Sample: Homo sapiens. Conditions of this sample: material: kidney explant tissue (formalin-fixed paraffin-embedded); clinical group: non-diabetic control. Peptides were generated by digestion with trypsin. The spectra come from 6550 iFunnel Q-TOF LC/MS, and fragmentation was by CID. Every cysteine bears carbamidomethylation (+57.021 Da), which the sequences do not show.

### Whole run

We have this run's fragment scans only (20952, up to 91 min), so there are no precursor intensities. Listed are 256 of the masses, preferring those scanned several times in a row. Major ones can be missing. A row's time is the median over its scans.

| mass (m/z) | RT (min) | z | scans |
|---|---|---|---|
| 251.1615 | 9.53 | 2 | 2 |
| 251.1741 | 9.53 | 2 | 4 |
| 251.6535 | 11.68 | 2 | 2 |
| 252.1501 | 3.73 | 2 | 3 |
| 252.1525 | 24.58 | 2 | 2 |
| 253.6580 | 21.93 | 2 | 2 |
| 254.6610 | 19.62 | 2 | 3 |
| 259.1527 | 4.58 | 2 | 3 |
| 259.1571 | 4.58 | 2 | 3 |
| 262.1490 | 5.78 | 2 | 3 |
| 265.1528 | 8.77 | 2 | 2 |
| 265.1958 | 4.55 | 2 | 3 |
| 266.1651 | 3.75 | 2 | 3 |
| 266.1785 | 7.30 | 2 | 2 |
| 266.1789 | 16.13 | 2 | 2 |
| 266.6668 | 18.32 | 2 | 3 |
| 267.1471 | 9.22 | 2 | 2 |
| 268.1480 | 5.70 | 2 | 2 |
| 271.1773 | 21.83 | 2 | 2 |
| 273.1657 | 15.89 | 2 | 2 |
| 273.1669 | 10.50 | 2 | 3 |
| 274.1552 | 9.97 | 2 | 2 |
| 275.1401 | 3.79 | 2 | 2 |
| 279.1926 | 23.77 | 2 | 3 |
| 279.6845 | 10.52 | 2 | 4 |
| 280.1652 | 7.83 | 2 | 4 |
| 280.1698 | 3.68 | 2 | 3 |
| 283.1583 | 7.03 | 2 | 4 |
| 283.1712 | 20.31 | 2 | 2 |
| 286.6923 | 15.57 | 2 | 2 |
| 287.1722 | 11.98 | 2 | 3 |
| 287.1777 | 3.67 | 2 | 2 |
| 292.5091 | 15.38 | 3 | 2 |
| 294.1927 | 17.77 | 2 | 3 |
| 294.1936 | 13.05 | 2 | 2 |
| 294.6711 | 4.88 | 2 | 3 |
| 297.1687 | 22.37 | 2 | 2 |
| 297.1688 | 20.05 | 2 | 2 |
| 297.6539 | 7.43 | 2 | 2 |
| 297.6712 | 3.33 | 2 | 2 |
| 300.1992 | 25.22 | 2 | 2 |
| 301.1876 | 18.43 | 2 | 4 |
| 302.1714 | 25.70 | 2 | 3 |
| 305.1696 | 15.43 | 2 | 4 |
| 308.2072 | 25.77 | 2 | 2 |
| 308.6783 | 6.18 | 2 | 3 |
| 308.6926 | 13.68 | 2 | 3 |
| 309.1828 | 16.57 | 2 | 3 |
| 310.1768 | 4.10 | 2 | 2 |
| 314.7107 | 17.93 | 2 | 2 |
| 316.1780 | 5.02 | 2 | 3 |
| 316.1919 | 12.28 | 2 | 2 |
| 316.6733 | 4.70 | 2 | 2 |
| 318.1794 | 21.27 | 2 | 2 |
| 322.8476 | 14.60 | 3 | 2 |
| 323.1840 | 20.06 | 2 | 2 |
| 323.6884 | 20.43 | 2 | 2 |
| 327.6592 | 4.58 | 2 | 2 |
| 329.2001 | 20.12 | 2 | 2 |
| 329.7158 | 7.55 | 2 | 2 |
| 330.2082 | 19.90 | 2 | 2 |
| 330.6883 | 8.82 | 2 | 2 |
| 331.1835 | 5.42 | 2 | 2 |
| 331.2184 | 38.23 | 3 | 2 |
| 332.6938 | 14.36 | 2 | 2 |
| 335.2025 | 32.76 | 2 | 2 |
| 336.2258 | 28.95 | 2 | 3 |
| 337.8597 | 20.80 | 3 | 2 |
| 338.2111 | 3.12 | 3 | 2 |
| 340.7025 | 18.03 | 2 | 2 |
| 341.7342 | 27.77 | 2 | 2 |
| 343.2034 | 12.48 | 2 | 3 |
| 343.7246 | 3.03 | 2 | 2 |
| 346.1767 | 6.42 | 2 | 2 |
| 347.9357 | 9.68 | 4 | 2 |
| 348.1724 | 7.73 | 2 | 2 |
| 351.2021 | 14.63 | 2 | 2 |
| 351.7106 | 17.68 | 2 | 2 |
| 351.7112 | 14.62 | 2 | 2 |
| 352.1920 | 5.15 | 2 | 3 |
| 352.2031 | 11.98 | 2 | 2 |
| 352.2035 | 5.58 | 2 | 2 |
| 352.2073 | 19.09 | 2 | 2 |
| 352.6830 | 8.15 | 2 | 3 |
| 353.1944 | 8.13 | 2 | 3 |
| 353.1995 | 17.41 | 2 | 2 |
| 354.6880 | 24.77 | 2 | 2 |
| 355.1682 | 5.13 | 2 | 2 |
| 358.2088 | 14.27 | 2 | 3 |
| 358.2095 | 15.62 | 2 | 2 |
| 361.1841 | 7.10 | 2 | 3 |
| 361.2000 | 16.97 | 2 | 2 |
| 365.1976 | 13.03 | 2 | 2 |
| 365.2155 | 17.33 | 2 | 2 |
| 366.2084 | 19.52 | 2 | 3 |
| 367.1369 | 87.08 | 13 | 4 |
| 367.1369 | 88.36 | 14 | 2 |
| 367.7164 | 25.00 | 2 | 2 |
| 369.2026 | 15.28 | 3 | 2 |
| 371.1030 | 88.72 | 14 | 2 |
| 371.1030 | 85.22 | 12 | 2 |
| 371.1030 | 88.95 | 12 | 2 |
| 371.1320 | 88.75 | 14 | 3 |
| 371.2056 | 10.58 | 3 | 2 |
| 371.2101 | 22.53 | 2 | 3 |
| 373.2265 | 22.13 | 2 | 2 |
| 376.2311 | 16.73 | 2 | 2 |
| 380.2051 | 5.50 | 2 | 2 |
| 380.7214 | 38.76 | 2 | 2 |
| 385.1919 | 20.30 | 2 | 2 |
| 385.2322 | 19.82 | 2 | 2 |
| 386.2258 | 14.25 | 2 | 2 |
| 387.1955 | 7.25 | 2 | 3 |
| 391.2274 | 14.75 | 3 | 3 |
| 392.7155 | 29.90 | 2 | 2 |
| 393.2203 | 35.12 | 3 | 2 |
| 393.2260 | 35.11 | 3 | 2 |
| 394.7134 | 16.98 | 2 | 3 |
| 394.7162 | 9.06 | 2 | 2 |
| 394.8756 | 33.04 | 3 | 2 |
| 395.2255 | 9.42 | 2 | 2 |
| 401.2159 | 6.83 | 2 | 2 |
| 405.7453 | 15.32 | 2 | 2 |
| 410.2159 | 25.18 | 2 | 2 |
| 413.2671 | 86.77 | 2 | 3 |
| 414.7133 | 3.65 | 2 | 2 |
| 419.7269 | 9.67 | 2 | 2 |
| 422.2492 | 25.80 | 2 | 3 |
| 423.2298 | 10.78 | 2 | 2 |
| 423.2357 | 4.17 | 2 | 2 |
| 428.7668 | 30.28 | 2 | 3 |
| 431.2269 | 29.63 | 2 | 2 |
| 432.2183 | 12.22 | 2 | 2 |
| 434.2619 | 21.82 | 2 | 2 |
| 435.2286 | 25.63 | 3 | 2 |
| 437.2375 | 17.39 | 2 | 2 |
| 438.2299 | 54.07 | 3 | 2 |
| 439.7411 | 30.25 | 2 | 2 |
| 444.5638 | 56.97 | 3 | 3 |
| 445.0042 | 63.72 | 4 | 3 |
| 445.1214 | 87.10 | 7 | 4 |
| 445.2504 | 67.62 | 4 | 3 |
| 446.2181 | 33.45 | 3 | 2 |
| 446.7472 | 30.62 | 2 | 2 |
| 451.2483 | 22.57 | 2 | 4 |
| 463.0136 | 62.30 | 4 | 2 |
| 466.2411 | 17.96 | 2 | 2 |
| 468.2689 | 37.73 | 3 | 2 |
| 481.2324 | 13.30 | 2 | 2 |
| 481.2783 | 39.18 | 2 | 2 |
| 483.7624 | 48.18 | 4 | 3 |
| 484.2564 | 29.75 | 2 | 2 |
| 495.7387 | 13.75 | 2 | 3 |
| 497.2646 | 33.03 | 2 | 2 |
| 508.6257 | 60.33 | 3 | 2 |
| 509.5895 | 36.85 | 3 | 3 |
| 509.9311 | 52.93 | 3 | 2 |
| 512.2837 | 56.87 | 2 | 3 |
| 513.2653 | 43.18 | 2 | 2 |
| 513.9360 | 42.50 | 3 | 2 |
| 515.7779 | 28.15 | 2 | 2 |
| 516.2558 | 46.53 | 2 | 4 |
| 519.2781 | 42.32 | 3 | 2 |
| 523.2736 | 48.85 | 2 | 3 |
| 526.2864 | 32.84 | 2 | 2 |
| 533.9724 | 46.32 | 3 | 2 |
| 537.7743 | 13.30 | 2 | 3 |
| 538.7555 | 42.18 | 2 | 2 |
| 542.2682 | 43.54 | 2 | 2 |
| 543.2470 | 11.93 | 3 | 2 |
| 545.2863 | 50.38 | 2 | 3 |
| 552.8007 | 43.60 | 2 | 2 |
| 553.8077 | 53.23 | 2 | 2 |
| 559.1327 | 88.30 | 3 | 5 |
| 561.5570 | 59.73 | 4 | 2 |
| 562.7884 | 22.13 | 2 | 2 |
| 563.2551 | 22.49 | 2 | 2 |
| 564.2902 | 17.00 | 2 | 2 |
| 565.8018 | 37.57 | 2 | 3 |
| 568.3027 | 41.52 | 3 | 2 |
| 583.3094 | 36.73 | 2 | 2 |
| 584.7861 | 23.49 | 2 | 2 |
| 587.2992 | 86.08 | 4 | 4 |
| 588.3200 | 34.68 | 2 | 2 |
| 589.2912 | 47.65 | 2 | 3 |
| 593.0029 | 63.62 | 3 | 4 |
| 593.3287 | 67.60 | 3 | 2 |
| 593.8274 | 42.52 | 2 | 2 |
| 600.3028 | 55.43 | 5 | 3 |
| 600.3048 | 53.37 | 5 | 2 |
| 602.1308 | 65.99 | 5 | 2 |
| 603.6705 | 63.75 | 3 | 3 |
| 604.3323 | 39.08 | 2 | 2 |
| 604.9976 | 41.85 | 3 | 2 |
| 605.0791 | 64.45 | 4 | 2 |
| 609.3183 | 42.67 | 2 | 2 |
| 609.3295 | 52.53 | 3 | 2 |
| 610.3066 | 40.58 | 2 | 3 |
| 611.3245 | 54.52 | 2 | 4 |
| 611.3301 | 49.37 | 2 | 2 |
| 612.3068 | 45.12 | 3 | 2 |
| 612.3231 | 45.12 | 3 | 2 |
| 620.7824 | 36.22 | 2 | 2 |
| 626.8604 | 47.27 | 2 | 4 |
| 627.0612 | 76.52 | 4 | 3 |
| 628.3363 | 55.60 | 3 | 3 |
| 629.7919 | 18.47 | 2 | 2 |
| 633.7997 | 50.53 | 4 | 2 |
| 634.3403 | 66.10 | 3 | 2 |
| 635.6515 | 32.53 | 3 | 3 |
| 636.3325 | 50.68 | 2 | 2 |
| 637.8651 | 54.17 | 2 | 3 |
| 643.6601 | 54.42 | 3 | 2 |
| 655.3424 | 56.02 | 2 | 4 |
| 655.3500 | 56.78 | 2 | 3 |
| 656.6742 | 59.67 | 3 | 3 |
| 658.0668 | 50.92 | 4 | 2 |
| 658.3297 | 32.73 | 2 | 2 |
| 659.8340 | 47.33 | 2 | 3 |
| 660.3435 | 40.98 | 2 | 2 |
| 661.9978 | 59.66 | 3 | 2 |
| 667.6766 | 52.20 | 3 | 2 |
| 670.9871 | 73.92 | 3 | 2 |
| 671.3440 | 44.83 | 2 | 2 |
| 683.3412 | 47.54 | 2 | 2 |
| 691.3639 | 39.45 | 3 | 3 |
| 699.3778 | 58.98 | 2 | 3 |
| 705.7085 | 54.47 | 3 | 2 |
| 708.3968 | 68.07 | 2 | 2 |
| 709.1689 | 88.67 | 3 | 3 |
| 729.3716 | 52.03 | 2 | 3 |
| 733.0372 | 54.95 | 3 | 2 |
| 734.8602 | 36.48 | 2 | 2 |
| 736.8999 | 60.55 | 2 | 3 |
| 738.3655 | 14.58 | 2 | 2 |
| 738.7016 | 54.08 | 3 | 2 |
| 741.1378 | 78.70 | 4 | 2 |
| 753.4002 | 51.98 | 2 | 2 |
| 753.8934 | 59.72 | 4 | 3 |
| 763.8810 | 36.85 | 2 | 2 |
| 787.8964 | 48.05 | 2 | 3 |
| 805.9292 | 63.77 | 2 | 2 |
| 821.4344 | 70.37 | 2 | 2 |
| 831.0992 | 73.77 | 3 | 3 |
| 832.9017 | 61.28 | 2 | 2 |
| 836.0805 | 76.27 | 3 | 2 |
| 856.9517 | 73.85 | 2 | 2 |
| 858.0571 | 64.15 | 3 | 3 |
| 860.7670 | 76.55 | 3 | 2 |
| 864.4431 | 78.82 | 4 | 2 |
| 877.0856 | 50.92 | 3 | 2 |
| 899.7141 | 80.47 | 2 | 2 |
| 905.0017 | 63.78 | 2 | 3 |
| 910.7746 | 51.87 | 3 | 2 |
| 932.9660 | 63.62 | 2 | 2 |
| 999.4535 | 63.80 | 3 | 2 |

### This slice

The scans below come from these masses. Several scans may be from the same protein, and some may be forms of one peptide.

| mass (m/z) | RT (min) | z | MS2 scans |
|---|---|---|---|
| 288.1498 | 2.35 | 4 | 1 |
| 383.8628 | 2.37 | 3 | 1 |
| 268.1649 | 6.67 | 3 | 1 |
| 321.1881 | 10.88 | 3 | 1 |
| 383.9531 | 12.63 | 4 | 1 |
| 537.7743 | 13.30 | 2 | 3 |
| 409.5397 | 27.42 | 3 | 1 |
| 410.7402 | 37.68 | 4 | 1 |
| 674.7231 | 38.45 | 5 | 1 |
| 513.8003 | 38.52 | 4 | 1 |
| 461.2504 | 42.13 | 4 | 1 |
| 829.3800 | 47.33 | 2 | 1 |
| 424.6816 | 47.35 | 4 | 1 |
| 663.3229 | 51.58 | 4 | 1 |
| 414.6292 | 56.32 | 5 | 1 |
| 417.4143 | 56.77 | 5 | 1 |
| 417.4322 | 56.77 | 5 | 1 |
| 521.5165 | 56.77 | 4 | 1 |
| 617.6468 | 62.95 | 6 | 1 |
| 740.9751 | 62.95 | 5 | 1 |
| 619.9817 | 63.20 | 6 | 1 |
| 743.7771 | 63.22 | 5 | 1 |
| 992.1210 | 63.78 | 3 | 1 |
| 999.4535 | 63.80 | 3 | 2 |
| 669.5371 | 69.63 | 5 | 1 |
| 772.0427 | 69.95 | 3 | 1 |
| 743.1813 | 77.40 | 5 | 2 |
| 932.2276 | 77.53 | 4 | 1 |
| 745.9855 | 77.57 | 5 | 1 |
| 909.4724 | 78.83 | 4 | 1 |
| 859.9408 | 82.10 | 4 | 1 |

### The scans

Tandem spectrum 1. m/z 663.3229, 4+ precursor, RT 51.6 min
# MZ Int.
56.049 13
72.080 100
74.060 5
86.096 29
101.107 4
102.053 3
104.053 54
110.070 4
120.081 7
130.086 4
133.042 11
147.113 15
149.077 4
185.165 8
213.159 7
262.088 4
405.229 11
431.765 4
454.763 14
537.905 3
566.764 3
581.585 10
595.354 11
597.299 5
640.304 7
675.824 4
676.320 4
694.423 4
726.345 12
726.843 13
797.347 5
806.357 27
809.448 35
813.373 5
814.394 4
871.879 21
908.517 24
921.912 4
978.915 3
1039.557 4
Possible identities:
  LVRPEVDVMCTAFHDNEETFLK (very strong)
Fragment ions:
m/z 147.113: y1
m/z 74.060: y1(2+)
m/z 566.764: y9(2+)
m/z 640.304: y10(2+)
m/z 675.824: y11(2+)
m/z 726.345: y12(2+)
m/z 806.357: y13(2+)
m/z 537.905: y13(3+)
m/z 871.879: y14(2+)
m/z 581.585: y14(3+)
m/z 978.915: y16(2+)
m/z 813.373: y20(3+)
m/z 213.159: b2
m/z 595.354: b5
m/z 694.423: b6
m/z 809.448: b7
m/z 405.229: b7(2+)
m/z 908.517: b8
m/z 454.763: b8(2+)
m/z 1039.557: b9
m/z 130.086: y1-NH3
m/z 797.347: y13-H2O(2+)
m/z 185.165: a2
m/z 72.080: Imm-V
m/z 86.096: Imm-L/I
m/z 101.107: Imm-K
m/z 102.053: Imm-E
m/z 104.053: Imm-M
m/z 110.070: Imm-H
m/z 120.081: Imm-F
m/z 133.042: Imm-C(cam)
m/z 676.320: y11(2+) iso1
m/z 726.843: y12(2+) iso1

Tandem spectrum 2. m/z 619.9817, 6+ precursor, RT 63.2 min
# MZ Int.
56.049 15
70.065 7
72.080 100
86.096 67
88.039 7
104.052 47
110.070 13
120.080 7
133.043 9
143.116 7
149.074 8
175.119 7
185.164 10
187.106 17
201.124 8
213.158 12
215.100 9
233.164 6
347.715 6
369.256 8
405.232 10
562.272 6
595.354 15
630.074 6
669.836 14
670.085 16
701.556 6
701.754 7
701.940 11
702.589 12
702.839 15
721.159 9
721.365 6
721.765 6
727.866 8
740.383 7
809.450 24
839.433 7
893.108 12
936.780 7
Possible identities: no peptide assigned

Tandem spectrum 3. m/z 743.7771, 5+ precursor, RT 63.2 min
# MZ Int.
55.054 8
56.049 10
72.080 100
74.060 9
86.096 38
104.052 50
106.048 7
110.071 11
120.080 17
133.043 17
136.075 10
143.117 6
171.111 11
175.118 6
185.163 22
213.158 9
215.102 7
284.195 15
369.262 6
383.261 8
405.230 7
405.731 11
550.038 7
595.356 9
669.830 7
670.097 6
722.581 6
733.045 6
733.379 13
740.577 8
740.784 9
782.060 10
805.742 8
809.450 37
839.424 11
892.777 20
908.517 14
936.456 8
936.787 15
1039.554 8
Possible identities: no confident match

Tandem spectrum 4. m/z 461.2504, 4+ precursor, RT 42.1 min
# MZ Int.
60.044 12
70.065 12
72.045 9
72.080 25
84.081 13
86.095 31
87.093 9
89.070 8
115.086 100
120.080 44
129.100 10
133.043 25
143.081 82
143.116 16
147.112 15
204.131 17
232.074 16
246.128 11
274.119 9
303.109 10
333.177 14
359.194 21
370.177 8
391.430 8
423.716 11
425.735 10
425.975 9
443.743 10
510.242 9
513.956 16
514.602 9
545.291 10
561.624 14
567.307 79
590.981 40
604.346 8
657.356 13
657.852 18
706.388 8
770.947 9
Possible identities: not identified

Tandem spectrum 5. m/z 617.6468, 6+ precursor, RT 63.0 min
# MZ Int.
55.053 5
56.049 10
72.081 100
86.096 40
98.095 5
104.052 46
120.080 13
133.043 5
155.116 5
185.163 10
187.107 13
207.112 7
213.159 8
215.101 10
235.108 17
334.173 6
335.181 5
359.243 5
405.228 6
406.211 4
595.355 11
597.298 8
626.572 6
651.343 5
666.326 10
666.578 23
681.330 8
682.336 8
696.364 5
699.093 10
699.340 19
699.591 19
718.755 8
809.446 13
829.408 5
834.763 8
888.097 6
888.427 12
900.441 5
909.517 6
Possible identities: unidentified

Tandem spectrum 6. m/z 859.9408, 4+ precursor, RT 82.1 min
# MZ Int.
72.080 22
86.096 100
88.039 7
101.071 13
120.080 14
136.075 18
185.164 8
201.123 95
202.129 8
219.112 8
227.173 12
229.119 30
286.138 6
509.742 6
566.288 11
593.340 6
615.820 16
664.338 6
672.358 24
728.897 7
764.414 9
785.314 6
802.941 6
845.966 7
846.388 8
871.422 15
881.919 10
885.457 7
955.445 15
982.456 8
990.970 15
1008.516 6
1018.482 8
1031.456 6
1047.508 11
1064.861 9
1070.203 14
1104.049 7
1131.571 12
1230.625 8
Possible identities:
  DLGEENFK[+14.0157]ALVLIAFAQYLQQCPFEDHVK (very weak)
  DLGEE[+14.0157]NFKALVLIAFAQYLQQCPFEDHVK (very weak)
  DLGE[+14.0157]ENFKALVLIAFAQYLQQCPFEDHVK (very weak)
Fragment ions (best match):
m/z 871.422: y7
m/z 1031.456: y8
m/z 846.388: y13(2+)
m/z 881.919: y14(2+)
m/z 955.445: y15(2+)
m/z 990.970: y16(2+)
m/z 1047.508: y17(2+)
m/z 1104.049: y18(2+)
m/z 1070.203: y27(3+)
m/z 229.119: b2
m/z 286.138: b3
m/z 1018.482: b9
m/z 509.742: b9(2+)
m/z 1131.571: b10
m/z 566.288: b10(2+)
m/z 1230.625: b11
m/z 615.820: b11(2+)
m/z 672.358: b12(2+)
m/z 728.897: b13(2+)
m/z 764.414: b14(2+)
m/z 982.456: y16-NH3(2+)
m/z 88.039: a1
m/z 201.123: a2
m/z 219.112: internal AF
m/z 227.173: internal LI
m/z 72.080: Imm-V
m/z 86.096: Imm-L/I
m/z 101.071: Imm-Q
m/z 120.080: Imm-F
m/z 136.075: Imm-Y

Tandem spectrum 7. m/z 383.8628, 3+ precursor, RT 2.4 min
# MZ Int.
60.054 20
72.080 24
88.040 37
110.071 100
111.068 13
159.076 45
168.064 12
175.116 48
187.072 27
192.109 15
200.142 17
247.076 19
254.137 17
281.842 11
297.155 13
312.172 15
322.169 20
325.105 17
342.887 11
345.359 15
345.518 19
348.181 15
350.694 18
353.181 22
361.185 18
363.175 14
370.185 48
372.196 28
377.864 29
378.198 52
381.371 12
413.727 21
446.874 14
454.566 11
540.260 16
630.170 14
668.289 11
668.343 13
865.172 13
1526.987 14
Possible identities:
  DAHKSEVAHR (very strong)
Fragment ions:
m/z 175.116: y1
m/z 312.172: y2
m/z 192.109: y3(2+)
m/z 413.727: y7(2+)
m/z 345.518: y9(3+)
m/z 187.072: b2
m/z 668.289: b6
m/z 297.155: y5-H2O(2+)
m/z 88.040: a1
m/z 159.076: a2
m/z 377.864: precursor-H2O(3+)
m/z 72.080: Imm-V
m/z 110.071: Imm-H

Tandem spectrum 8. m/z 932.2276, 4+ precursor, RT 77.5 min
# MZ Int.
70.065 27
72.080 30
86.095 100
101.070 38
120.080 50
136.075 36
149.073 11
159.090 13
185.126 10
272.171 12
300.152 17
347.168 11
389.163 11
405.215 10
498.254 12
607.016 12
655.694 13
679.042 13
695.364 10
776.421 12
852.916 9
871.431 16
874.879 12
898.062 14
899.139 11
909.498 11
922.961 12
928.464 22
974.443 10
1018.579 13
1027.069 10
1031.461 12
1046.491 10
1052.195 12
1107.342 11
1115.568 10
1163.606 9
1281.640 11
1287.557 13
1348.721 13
Possible identities: none found

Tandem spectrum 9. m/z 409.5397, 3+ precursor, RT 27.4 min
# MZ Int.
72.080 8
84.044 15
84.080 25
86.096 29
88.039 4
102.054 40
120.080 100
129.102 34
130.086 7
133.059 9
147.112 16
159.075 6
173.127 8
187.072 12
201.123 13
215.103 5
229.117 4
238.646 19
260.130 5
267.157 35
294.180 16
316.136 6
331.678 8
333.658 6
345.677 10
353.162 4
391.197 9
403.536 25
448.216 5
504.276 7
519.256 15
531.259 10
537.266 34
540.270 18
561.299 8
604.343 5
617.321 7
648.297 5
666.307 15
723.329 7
Possible identities:
  FKDLGEENFK (very strong)
Fragment ions:
m/z 147.112: y1
m/z 294.180: y2
m/z 537.266: y4
m/z 666.307: y5
m/z 333.658: y5(2+)
m/z 723.329: y6
m/z 540.270: y9(2+)
m/z 391.197: b3
m/z 504.276: b4
m/z 561.299: b5
m/z 345.677: b6(2+)
m/z 129.102: y1-H2O
m/z 130.086: y1-NH3
m/z 519.256: y4-H2O
m/z 260.130: y4-H2O(2+)
m/z 648.297: y5-H2O
m/z 353.162: y6-H2O(2+)
m/z 531.259: y9-H2O(2+)
m/z 403.536: precursor-H2O(3+)
m/z 159.075: internal GE-CO
m/z 187.072: internal GE
m/z 201.123: internal DL-CO
m/z 229.117: internal DL
m/z 84.044: Imm-E-H2O
m/z 84.080: Imm-K-NH3
m/z 86.096: Imm-L/I
m/z 88.039: Imm-D
m/z 102.054: Imm-E
m/z 120.080: Imm-F

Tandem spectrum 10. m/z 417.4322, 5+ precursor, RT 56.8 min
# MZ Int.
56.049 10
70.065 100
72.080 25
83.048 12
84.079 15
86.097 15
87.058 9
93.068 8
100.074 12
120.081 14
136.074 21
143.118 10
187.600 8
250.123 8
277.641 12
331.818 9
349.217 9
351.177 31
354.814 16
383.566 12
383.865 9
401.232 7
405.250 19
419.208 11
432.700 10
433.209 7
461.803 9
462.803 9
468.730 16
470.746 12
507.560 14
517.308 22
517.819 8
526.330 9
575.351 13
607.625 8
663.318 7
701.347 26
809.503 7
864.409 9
Possible identities: unassigned

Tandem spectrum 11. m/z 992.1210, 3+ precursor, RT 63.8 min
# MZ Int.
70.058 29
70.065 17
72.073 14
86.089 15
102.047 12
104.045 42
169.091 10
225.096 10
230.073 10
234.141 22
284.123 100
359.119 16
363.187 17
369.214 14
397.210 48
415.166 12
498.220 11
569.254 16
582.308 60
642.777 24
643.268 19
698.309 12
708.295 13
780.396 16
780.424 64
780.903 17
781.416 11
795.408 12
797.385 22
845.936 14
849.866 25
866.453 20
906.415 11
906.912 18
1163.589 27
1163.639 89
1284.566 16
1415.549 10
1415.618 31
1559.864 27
Possible identities:
  SHCIAEVENDEMPADLPSLAADFVESK (strong)
Fragment ions:
m/z 234.141: y2
m/z 363.187: y3
m/z 1163.589: y11
m/z 582.308: y11(2+)
m/z 780.396: y15(2+)
m/z 845.936: y16(2+)
m/z 225.096: b2
m/z 498.220: b4
m/z 569.254: b5
m/z 1415.549: b12
m/z 708.295: b12(2+)
m/z 104.045: b2-H2O(2+)
m/z 284.123: internal PAD
m/z 359.119: internal END
m/z 369.214: internal PSLA
m/z 397.210: internal PADL
m/z 415.166: internal MPAD
m/z 70.065: Imm-P
m/z 780.903: y15(2+) iso1

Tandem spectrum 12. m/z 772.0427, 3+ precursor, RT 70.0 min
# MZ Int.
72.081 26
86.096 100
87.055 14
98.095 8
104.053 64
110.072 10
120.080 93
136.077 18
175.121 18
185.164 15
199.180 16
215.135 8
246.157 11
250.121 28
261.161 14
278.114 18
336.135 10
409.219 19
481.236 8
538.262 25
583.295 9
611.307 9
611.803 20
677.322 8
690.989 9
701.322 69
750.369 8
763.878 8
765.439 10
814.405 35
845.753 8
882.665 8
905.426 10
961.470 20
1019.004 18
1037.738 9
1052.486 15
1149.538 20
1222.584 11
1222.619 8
Possible identities: no reliable match

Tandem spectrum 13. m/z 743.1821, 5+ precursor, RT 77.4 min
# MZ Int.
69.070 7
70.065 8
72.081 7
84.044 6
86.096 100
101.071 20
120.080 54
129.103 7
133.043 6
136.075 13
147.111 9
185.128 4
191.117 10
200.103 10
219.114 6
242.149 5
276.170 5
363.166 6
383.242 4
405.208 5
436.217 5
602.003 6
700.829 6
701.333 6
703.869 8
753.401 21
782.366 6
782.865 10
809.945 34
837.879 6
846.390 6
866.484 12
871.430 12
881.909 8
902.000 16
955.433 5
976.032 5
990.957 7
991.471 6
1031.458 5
Possible identities:
  FKDLGEENFK[+14.0157]ALVLIAFAQYLQQCPFEDHVK (very weak)
  FKD[+14.0157]LGEENFKALVLIAFAQYLQQCPFEDHVK (very weak)
  FK[+14.0157]DLGEENFKALVLIAFAQYLQQCPFEDHVK (very weak)
Fragment ions (best match):
m/z 147.111: y1
m/z 383.242: y3
m/z 871.430: y7
m/z 436.217: y7(2+)
m/z 1031.458: y8
m/z 700.829: y11(2+)
m/z 782.366: y12(2+)
m/z 846.390: y13(2+)
m/z 881.909: y14(2+)
m/z 955.433: y15(2+)
m/z 990.957: y16(2+)
m/z 276.170: b2
m/z 703.869: b12(2+)
m/z 753.401: b13(2+)
m/z 809.945: b14(2+)
m/z 866.484: b15(2+)
m/z 902.000: b16(2+)
m/z 129.103: y1-H2O
m/z 837.879: y13-NH3(2+)
m/z 185.128: internal AL
m/z 191.117: internal AF-CO
m/z 200.103: internal AQ
m/z 219.114: internal AF
m/z 242.149: internal LQ
m/z 363.166: internal AQY
m/z 70.065: Imm-P
m/z 72.081: Imm-V
m/z 84.044: Imm-E-H2O
m/z 86.096: Imm-L/I
m/z 101.071: Imm-Q
m/z 120.080: Imm-F
m/z 133.043: Imm-C(cam)
m/z 136.075: Imm-Y
m/z 701.333: y11(2+) iso1
m/z 782.865: y12(2+) iso1

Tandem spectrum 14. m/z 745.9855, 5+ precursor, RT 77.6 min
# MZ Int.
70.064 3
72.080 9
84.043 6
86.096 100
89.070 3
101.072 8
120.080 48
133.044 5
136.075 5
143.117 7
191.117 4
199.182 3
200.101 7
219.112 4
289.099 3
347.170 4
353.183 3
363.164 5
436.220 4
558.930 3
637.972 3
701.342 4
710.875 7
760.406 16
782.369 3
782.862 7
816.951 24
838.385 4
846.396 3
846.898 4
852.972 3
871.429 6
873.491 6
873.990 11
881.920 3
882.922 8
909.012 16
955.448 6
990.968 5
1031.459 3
Possible identities: no reliable match

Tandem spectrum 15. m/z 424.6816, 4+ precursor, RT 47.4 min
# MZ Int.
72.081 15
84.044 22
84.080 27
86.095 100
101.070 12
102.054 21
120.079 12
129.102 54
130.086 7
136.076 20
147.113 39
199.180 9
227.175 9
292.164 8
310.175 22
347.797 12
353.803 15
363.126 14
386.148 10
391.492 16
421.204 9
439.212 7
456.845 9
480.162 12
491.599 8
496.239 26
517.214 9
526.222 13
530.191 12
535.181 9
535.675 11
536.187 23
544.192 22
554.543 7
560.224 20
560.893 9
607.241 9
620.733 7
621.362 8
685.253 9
Possible identities:
  QNCELFEQLGEYK and a potassium ion in place of a proton (+37.956 Da), position not fixed by the fragments (weak)
Fragment ions:
m/z 147.113: y1
m/z 310.175: y2
m/z 439.212: y3
m/z 496.239: y4
m/z 526.222: y8(2+)
m/z 129.102: y1-H2O
m/z 130.086: y1-NH3
m/z 292.164: y2-H2O
m/z 421.204: y3-H2O
m/z 517.214: y8-H2O(2+)
m/z 101.070: a1
m/z 84.044: Imm-E-H2O
m/z 84.080: Imm-K-NH3
m/z 86.095: Imm-L/I
m/z 102.054: Imm-E
m/z 120.079: Imm-F
m/z 136.076: Imm-Y

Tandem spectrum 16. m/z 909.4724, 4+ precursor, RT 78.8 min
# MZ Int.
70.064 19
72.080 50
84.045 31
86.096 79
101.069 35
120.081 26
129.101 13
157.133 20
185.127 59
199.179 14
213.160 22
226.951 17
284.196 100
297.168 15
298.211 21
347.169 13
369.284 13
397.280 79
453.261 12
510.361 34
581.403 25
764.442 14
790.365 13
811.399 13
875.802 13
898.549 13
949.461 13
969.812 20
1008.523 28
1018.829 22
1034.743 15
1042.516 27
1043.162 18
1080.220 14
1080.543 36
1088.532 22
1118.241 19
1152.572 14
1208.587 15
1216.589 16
Possible identities: unknown

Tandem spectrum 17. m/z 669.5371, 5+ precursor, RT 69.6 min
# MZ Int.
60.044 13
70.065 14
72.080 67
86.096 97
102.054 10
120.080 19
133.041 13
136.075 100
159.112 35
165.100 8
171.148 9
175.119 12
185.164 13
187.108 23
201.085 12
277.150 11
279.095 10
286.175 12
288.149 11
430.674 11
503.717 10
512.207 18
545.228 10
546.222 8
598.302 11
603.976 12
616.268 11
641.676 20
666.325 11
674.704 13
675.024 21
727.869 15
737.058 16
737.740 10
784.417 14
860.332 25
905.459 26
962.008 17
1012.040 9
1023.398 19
Possible identities:
  RMPCAEDYLSVVLNQLCVLHEK[+14.0157]TPVSDR (very weak)
  RMPCAEDYLSVVLNQLCVLHE[+14.0157]KTPVSDR (very weak)
  RMPCAEDYLSVVLNQLCVLHEKTPVSD[+14.0157]R (very weak)
Fragment ions (best match):
m/z 175.119: y1
m/z 727.869: y12(2+)
m/z 784.417: y13(2+)
m/z 905.459: y15(2+)
m/z 603.976: y15(3+)
m/z 962.008: y16(2+)
m/z 641.676: y16(3+)
m/z 674.704: y17(3+)
m/z 288.149: b2
m/z 545.228: b4
m/z 616.268: b5
m/z 860.332: b7
m/z 430.674: b7(2+)
m/z 1023.398: b8
m/z 512.207: b8(2+)
m/z 159.112: internal SV-CO
m/z 187.108: internal SV
m/z 201.085: internal AE
m/z 279.095: internal DY
m/z 286.175: internal SVV
m/z 60.044: Imm-S
m/z 70.065: Imm-P
m/z 72.080: Imm-V
m/z 86.096: Imm-L/I
m/z 102.054: Imm-E
m/z 133.041: Imm-C(cam)
m/z 136.075: Imm-Y

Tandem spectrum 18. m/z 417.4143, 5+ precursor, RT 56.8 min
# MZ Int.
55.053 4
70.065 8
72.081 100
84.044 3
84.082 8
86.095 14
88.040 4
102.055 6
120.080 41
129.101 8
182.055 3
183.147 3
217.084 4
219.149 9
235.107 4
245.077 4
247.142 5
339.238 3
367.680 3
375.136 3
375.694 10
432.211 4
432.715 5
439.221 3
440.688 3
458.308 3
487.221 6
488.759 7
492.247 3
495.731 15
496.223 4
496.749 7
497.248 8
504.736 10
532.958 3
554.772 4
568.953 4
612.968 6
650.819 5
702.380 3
Possible identities: no confident match

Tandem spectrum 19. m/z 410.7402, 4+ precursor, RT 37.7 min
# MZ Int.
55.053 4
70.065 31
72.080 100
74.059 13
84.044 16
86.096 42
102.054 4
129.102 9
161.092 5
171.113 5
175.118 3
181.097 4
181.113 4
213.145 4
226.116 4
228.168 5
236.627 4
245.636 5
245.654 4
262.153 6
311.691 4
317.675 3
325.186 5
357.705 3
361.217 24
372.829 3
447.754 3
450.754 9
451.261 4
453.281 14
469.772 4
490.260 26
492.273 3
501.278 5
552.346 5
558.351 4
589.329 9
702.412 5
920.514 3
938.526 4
Possible identities:
  KVPQVSTPTLVEVSR (very strong)
Fragment ions:
m/z 175.118: y1
m/z 262.153: y2
m/z 361.217: y3
m/z 181.113: y3(2+)
m/z 490.260: y4
m/z 245.636: y4(2+)
m/z 589.329: y5
m/z 702.412: y6
m/z 450.754: y8(2+)
m/z 501.278: y9(2+)
m/z 228.168: b2
m/z 453.281: b4
m/z 552.346: b5
m/z 938.526: b9
m/z 469.772: b9(2+)
m/z 236.627: y4-H2O(2+)
m/z 492.273: y9-H2O(2+)
m/z 920.514: b9-H2O
m/z 226.116: internal PQ
m/z 325.186: internal VPQ
m/z 70.065: Imm-P
m/z 72.080: Imm-V
m/z 74.059: Imm-T
m/z 84.044: Imm-E-H2O
m/z 86.096: Imm-L/I
m/z 102.054: Imm-E

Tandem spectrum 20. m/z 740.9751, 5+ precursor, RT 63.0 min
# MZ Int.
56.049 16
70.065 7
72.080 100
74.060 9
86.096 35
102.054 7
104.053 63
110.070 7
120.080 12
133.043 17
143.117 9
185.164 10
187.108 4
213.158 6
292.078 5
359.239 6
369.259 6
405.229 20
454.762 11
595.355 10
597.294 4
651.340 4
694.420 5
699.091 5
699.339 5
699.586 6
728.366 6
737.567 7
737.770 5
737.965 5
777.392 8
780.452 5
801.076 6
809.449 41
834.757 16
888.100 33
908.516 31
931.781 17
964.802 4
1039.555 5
Possible identities:
  LVRPEVDVMCTAFHDNEETFLKK[+14.0157]YLYEIAR (very weak)
  LVRPEVDVMCTAFHDNEETFLK[+14.0157]KYLYEIAR (very weak)
Fragment ions (best match):
m/z 359.239: y3
m/z 651.340: y5
m/z 728.366: y17(3+)
m/z 777.392: y18(3+)
m/z 801.076: y19(3+)
m/z 834.757: y20(3+)
m/z 888.100: y21(3+)
m/z 931.781: y22(3+)
m/z 964.802: y23(3+)
m/z 213.158: b2
m/z 369.259: b3
m/z 595.355: b5
m/z 694.420: b6
m/z 809.449: b7
m/z 405.229: b7(2+)
m/z 908.516: b8
m/z 454.762: b8(2+)
m/z 1039.555: b9
m/z 185.164: a2
m/z 737.567: precursor-NH3(5+)
m/z 292.078: internal MC
m/z 70.065: Imm-P
m/z 72.080: Imm-V
m/z 74.060: Imm-T
m/z 86.096: Imm-L/I
m/z 102.054: Imm-E
m/z 104.053: Imm-M
m/z 110.070: Imm-H
m/z 120.080: Imm-F
m/z 133.043: Imm-C(cam)
m/z 737.770: precursor-NH3(5+) iso1
m/z 737.965: precursor-NH3(5+) iso2

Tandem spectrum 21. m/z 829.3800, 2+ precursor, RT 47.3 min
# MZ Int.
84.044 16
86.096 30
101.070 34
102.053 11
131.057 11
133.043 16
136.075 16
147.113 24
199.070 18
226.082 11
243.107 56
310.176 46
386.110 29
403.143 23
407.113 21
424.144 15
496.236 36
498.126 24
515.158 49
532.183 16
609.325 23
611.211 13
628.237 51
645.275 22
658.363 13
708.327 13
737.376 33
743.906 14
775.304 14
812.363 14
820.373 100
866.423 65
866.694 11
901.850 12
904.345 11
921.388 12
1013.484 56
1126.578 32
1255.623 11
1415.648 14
Possible identities:
  QNCELFEQLGEYK (very strong)
Fragment ions:
m/z 147.113: y1
m/z 310.176: y2
m/z 496.236: y4
m/z 609.325: y5
m/z 737.376: y6
m/z 866.423: y7
m/z 1013.484: y8
m/z 1126.578: y9
m/z 1255.623: y10
m/z 1415.648: y11
m/z 708.327: y11(2+)
m/z 243.107: b2
m/z 403.143: b3
m/z 532.183: b4
m/z 645.275: b5
m/z 921.388: b7
m/z 226.082: b2-NH3
m/z 386.110: b3-NH3
m/z 515.158: b4-NH3
m/z 628.237: b5-NH3
m/z 775.304: b6-NH3
m/z 904.345: b7-NH3
m/z 101.070: a1
m/z 820.373: precursor-H2O(2+)
m/z 84.044: Imm-E-H2O
m/z 86.096: Imm-L/I
m/z 133.043: Imm-C(cam)
m/z 136.075: Imm-Y

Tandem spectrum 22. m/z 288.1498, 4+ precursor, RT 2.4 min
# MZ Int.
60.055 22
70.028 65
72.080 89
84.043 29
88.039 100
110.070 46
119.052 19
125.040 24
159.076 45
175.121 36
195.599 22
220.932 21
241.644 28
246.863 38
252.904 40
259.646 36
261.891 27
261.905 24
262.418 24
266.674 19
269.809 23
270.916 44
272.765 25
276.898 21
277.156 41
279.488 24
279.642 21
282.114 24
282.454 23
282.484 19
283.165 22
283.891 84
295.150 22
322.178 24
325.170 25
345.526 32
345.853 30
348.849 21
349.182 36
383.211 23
Possible identities:
  DAHKSEVAHR (strong)
Fragment ions:
m/z 175.121: y1
m/z 383.211: y3
m/z 241.644: y4(2+)
m/z 345.526: y9(3+)
m/z 295.150: y2-NH3
m/z 88.039: a1
m/z 159.076: a2
m/z 283.891: precursor-NH3(4+)
m/z 72.080: Imm-V
m/z 84.043: Imm-E-H2O
m/z 110.070: Imm-H

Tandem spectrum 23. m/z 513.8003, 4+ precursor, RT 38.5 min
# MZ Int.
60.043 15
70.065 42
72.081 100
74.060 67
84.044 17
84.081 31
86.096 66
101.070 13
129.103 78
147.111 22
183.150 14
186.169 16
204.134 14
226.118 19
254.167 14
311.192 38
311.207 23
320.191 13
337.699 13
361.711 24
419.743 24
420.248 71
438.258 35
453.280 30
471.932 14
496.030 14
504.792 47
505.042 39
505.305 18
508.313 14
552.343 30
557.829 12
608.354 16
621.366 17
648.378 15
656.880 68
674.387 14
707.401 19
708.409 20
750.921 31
Against scan 19, this peptide measures about 412.24 Da heavier. Recurring here: scan 19's b4 and b5. Moved by the same mass, divided by the ion's charge: scan 19's y2 to 674.387 (y6 here), y8(2+) to 656.880 (y12(2+) here), y9(2+) to 707.401 (y13(2+) here).
Possible identities:
  KVPQVSTPTLVEVSRNLGK (very strong)
Fragment ions:
m/z 147.111: y1
m/z 74.060: y1(2+)
m/z 204.134: y2
m/z 674.387: y6
m/z 337.699: y6(2+)
m/z 557.829: y10(2+)
m/z 608.354: y11(2+)
m/z 656.880: y12(2+)
m/z 438.258: y12(3+)
m/z 707.401: y13(2+)
m/z 471.932: y13(3+)
m/z 750.921: y14(2+)
m/z 453.280: b4
m/z 552.343: b5
m/z 320.191: b6(2+)
m/z 129.103: y1-H2O
m/z 648.378: y12-NH3(2+)
m/z 621.366: b6-H2O
m/z 311.192: b6-H2O(2+)
m/z 361.711: b7-H2O(2+)
m/z 226.118: internal PQ
m/z 60.043: Imm-S
m/z 70.065: Imm-P
m/z 72.081: Imm-V
m/z 84.044: Imm-E-H2O
m/z 84.081: Imm-K-NH3
m/z 86.096: Imm-L/I
m/z 101.070: Imm-Q

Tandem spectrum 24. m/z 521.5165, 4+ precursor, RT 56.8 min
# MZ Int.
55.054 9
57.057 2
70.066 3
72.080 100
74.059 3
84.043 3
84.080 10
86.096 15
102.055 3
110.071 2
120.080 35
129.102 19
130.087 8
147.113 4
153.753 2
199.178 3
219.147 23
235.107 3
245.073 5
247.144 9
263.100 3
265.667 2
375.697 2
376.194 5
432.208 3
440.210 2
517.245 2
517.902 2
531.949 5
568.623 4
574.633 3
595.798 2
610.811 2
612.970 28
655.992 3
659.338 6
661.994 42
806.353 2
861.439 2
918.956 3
Possible identities:
  VFDEFKPLVEEPQNLIK and a calcium ion in place of two protons (+37.947 Da), position not fixed by the fragments (weak)
Fragment ions:
m/z 147.113: y1
m/z 74.059: y1(2+)
m/z 440.210: y7(2+)
m/z 610.811: y10(2+)
m/z 659.338: y11(2+)
m/z 861.439: y14(2+)
m/z 574.633: y14(3+)
m/z 918.956: y15(2+)
m/z 612.970: y15(3+)
m/z 661.994: y16(3+)
m/z 247.144: b2
m/z 129.102: y1-H2O
m/z 130.087: y1-NH3
m/z 219.147: a2
m/z 235.107: internal FD-CO
m/z 263.100: internal FD
m/z 70.066: Imm-P
m/z 72.080: Imm-V
m/z 84.043: Imm-E-H2O
m/z 84.080: Imm-K-NH3
m/z 86.096: Imm-L/I
m/z 102.055: Imm-E
m/z 120.080: Imm-F

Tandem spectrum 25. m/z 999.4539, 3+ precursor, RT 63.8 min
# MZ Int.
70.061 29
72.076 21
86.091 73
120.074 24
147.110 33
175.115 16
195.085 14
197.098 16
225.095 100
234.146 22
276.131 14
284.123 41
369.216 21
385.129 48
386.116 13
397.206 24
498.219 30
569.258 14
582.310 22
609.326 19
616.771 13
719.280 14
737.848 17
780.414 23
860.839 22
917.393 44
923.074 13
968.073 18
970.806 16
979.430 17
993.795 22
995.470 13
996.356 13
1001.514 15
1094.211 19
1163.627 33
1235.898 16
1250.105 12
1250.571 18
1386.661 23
Possible identities:
  SHCIAEVENDEMPADLPSLAADFVESK and a sodium ion in place of a proton (+21.982 Da), position not fixed by the fragments (weak)
Fragment ions:
m/z 234.146: y2
m/z 609.326: y5
m/z 1163.627: y11
m/z 582.310: y11(2+)
m/z 780.414: y15(2+)
m/z 1386.661: y25(2+)
m/z 225.095: b2
m/z 385.129: b3
m/z 498.219: b4
m/z 569.258: b5
m/z 719.280: b12(2+)
m/z 860.839: b15(2+)
m/z 917.393: b16(2+)
m/z 276.131: b5-H2O(2+)
m/z 993.795: precursor-NH3(3+)
m/z 369.216: internal PSLA

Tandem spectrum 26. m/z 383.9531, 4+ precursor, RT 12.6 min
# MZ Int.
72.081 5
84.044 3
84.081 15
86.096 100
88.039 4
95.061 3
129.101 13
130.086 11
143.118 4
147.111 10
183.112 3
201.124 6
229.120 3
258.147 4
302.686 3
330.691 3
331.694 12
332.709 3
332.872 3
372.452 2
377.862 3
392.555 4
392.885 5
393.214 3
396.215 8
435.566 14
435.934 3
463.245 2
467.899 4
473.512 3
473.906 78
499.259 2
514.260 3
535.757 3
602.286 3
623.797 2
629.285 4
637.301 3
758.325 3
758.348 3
Possible identities:
  LDELRDEGK[+14.0157]ASSAK (strong)
Fragment ions:
m/z 147.111: y1
m/z 463.245: y5
m/z 331.694: y7(2+)
m/z 396.215: y8(2+)
m/z 392.555: y11(3+)
m/z 435.566: y12(3+)
m/z 473.906: y13(3+)
m/z 229.120: b2
m/z 129.101: y1-H2O
m/z 130.086: y1-NH3
m/z 201.124: a2
m/z 514.260: internal DELR
m/z 84.044: Imm-E-H2O
m/z 84.081: Imm-K-NH3
m/z 86.096: Imm-L/I
m/z 88.039: Imm-D

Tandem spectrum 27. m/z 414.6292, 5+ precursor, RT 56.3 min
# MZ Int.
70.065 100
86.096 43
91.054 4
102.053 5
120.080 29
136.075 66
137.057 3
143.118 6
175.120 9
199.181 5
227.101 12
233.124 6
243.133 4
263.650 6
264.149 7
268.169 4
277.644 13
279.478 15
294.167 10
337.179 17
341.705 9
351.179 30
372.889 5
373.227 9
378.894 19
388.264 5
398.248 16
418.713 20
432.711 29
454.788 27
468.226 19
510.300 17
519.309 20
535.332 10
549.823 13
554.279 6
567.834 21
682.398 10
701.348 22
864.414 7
Possible identities:
  RHPYFYAPELLFFAK[+14.0157]R (strong)
Fragment ions:
m/z 175.120: y1
m/z 388.264: y3
m/z 535.332: y4
m/z 268.169: y4(2+)
m/z 682.398: y5
m/z 341.705: y5(2+)
m/z 398.248: y6(2+)
m/z 454.788: y7(2+)
m/z 519.309: y8(2+)
m/z 567.834: y9(2+)
m/z 378.894: y9(3+)
m/z 294.167: b2
m/z 554.279: b4
m/z 277.644: b4(2+)
m/z 701.348: b5
m/z 351.179: b5(2+)
m/z 864.414: b6
m/z 432.711: b6(2+)
m/z 468.226: b7(2+)
m/z 510.300: y8-H2O(2+)
m/z 227.101: internal PE
m/z 243.133: internal EL
m/z 70.065: Imm-P
m/z 86.096: Imm-L/I
m/z 102.053: Imm-E
m/z 120.080: Imm-F
m/z 136.075: Imm-Y

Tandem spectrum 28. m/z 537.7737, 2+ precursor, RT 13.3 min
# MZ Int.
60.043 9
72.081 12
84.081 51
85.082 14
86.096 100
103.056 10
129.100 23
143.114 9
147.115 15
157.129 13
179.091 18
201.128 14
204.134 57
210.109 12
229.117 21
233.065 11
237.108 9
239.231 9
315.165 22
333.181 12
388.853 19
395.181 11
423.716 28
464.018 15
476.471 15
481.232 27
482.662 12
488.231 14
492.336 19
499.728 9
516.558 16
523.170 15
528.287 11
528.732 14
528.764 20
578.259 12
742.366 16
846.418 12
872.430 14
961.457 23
Possible identities:
  LDELRDEGK (very strong)
Fragment ions:
m/z 147.115: y1
m/z 204.134: y2
m/z 333.181: y3
m/z 846.418: y7
m/z 423.716: y7(2+)
m/z 961.457: y8
m/z 481.232: y8(2+)
m/z 229.117: b2
m/z 742.366: b6
m/z 315.165: y3-H2O
m/z 528.764: precursor-H2O(2+)
m/z 84.081: Imm-K-NH3
m/z 86.096: Imm-L/I

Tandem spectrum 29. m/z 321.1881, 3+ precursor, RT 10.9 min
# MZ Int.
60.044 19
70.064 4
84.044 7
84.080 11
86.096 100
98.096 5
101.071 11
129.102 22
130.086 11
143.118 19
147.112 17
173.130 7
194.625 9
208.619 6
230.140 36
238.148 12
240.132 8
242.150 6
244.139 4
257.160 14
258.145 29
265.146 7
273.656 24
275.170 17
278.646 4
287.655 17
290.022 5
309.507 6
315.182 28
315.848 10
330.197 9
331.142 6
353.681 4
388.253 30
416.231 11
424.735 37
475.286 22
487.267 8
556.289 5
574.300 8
Possible identities:
  LK[+14.0157]CASLQK (strong)
Fragment ions:
m/z 147.112: y1
m/z 275.170: y2
m/z 388.253: y3
m/z 475.286: y4
m/z 238.148: y4(2+)
m/z 353.681: y6(2+)
m/z 424.735: y7(2+)
m/z 416.231: b3
m/z 208.619: b3(2+)
m/z 487.267: b4
m/z 244.139: b4(2+)
m/z 574.300: b5
m/z 287.655: b5(2+)
m/z 129.102: y1-H2O
m/z 130.086: y1-NH3
m/z 257.160: y2-H2O
m/z 258.145: y2-NH3
m/z 556.289: b5-H2O
m/z 278.646: b5-H2O(2+)
m/z 315.182: precursor-H2O(3+)
m/z 242.150: internal LQ
m/z 60.044: Imm-S
m/z 84.044: Imm-Q-NH3
m/z 84.080: Imm-K-NH3
m/z 86.096: Imm-L/I
m/z 101.071: Imm-Q

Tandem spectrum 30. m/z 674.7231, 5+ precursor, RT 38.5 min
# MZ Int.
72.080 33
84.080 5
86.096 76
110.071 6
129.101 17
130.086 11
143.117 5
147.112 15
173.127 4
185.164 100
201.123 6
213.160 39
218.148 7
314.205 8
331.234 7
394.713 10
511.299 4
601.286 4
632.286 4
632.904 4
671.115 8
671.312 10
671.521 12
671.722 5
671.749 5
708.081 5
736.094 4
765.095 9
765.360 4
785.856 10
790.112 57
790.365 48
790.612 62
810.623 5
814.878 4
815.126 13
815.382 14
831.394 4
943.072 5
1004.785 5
Possible identities:
  LVTDLTK[+14.0157]VHTECCHGDLLECADDRADLAK (very weak)
  LVTD[+14.0157]LTKVHTECCHGDLLECADDRADLAK (very weak)
Fragment ions (best match):
m/z 147.112: y1
m/z 218.148: y2
m/z 331.234: y3
m/z 394.713: y7(2+)
m/z 632.286: y11(2+)
m/z 831.394: y15(2+)
m/z 213.160: b2
m/z 314.205: b3
m/z 511.299: b9(2+)
m/z 129.101: y1-H2O
m/z 130.086: y1-NH3
m/z 201.123: y2-NH3
m/z 185.164: a2
m/z 671.115: precursor-H2O(5+)
m/z 671.312: precursor-NH3(5+)
m/z 72.080: Imm-V
m/z 84.080: Imm-K-NH3
m/z 86.096: Imm-L/I
m/z 110.071: Imm-H

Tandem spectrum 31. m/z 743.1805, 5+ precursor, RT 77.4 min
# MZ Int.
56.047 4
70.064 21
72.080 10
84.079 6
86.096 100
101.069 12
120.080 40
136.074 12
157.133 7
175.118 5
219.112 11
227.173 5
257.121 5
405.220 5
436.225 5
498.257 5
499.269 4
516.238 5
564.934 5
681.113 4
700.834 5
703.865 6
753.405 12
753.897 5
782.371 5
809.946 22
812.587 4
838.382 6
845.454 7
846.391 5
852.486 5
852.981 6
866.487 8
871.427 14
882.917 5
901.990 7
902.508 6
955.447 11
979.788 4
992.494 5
Possible identities:
  FK[+14.0157]DLGEENFKALVLIAFAQYLQQCPFEDHVK (very weak)
  FKDLGEENFK[+14.0157]ALVLIAFAQYLQQCPFEDHVK (very weak)
Fragment ions (best match):
m/z 498.257: y4
m/z 871.427: y7
m/z 436.225: y7(2+)
m/z 516.238: y8(2+)
m/z 700.834: y11(2+)
m/z 782.371: y12(2+)
m/z 846.391: y13(2+)
m/z 955.447: y15(2+)
m/z 405.220: b3
m/z 703.865: b12(2+)
m/z 753.405: b13(2+)
m/z 809.946: b14(2+)
m/z 866.487: b15(2+)
m/z 901.990: b16(2+)
m/z 219.112: internal AF
m/z 70.064: Imm-P
m/z 72.080: Imm-V
m/z 86.096: Imm-L/I
m/z 101.069: Imm-Q
m/z 120.080: Imm-F
m/z 136.074: Imm-Y

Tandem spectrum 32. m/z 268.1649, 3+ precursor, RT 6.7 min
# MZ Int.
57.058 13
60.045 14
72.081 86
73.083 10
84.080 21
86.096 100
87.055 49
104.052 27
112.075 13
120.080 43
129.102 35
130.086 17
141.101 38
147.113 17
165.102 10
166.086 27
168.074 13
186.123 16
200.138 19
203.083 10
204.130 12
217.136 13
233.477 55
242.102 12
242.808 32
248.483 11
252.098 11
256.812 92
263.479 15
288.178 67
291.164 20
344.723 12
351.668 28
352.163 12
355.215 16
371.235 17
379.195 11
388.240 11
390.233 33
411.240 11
Possible identities:
  NLGKVGSK (very strong)
Fragment ions:
m/z 147.113: y1
m/z 291.164: y3
m/z 390.233: y4
m/z 288.178: y6(2+)
m/z 344.723: y7(2+)
m/z 129.102: y1-H2O
m/z 130.086: y1-NH3
m/z 87.055: a1
m/z 200.138: a2
m/z 60.045: Imm-S
m/z 72.081: Imm-V
m/z 84.080: Imm-K-NH3
m/z 86.096: Imm-L/I
m/z 73.083: Imm-V iso1

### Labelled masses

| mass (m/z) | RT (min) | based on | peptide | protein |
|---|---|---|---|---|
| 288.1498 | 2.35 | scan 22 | DAHKSEVAHR | ALB |
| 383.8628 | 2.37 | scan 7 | DAHKSEVAHR | ALB |
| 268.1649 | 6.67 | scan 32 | NLGKVGSK | ALB |
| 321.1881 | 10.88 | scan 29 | LK[+14.0157]CASLQK | ALB |
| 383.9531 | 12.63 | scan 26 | LDELRDEGK[+14.0157]ASSAK | ALB |
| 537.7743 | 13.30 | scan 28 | LDELRDEGK | ALB |
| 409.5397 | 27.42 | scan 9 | FKDLGEENFK | ALB |
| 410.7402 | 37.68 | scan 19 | KVPQVSTPTLVEVSR | ALB |
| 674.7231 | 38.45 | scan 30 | LVTDLTK[+14.0157]VHTECCHGDLLECADDRADLAK (only a guess) | ALB, if the peptide is right |
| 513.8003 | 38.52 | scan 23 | KVPQVSTPTLVEVSRNLGK | ALB |
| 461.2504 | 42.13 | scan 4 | unlabelled | - |
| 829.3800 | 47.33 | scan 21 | QNCELFEQLGEYK | ALB |
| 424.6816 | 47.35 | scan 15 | QNCELFEQLGEYK, carrying a potassium ion in place of a proton (+37.956 Da) at an undetermined site (only a guess) | ALB, if the peptide is right |
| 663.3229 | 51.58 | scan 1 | LVRPEVDVMCTAFHDNEETFLK | ALB |
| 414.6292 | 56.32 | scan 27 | RHPYFYAPELLFFAK[+14.0157]R | ALB |
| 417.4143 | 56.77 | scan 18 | unlabelled | - |
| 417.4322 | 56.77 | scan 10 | unlabelled | - |
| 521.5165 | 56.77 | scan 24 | VFDEFKPLVEEPQNLIK plus a calcium ion in place of two protons (+37.947 Da), site not determined (only a guess) | ALB, if the peptide is right |
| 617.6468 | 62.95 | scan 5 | unlabelled | - |
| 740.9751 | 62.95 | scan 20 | LVRPEVDVMCTAFHDNEETFLKK[+14.0157]YLYEIAR (only a guess) | ALB, if the peptide is right |
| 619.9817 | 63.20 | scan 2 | unlabelled | - |
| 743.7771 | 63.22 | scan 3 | unlabelled | - |
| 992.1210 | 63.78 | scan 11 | SHCIAEVENDEMPADLPSLAADFVESK | ALB |
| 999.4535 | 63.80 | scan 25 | SHCIAEVENDEMPADLPSLAADFVESK with a sodium ion in place of a proton (+21.982 Da) (unlocalised) (only a guess) | ALB, if the peptide is right |
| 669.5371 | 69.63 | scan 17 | RMPCAEDYLSVVLNQLCVLHEK[+14.0157]TPVSDR (only a guess) | ALB, if the peptide is right |
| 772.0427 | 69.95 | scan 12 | unlabelled | - |
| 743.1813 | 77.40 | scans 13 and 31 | FK[+14.0157]DLGEENFKALVLIAFAQYLQQCPFEDHVK (only a guess) | ALB, if the peptide is right |
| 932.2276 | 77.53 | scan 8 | unlabelled | - |
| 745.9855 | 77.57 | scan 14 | unlabelled | - |
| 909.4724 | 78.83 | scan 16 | unlabelled | - |
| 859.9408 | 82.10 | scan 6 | DLGEENFK[+14.0157]ALVLIAFAQYLQQCPFEDHVK (only a guess) | ALB, if the peptide is right |

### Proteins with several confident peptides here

- Scans 1, 7, 9, 11, 19, 21, 22, 23, 26, 27, 28, 29 and 32: 12 peptides of Albumin (ALB, P02768). These scans cover residues 25-44, 139-160, 169-184, 206-219, 222-229, 311-337, 414-426 and 438-460 of its 609 residues. Scans 6, 13, 15, 17, 20, 24, 25, 30 and 31 may belong here too.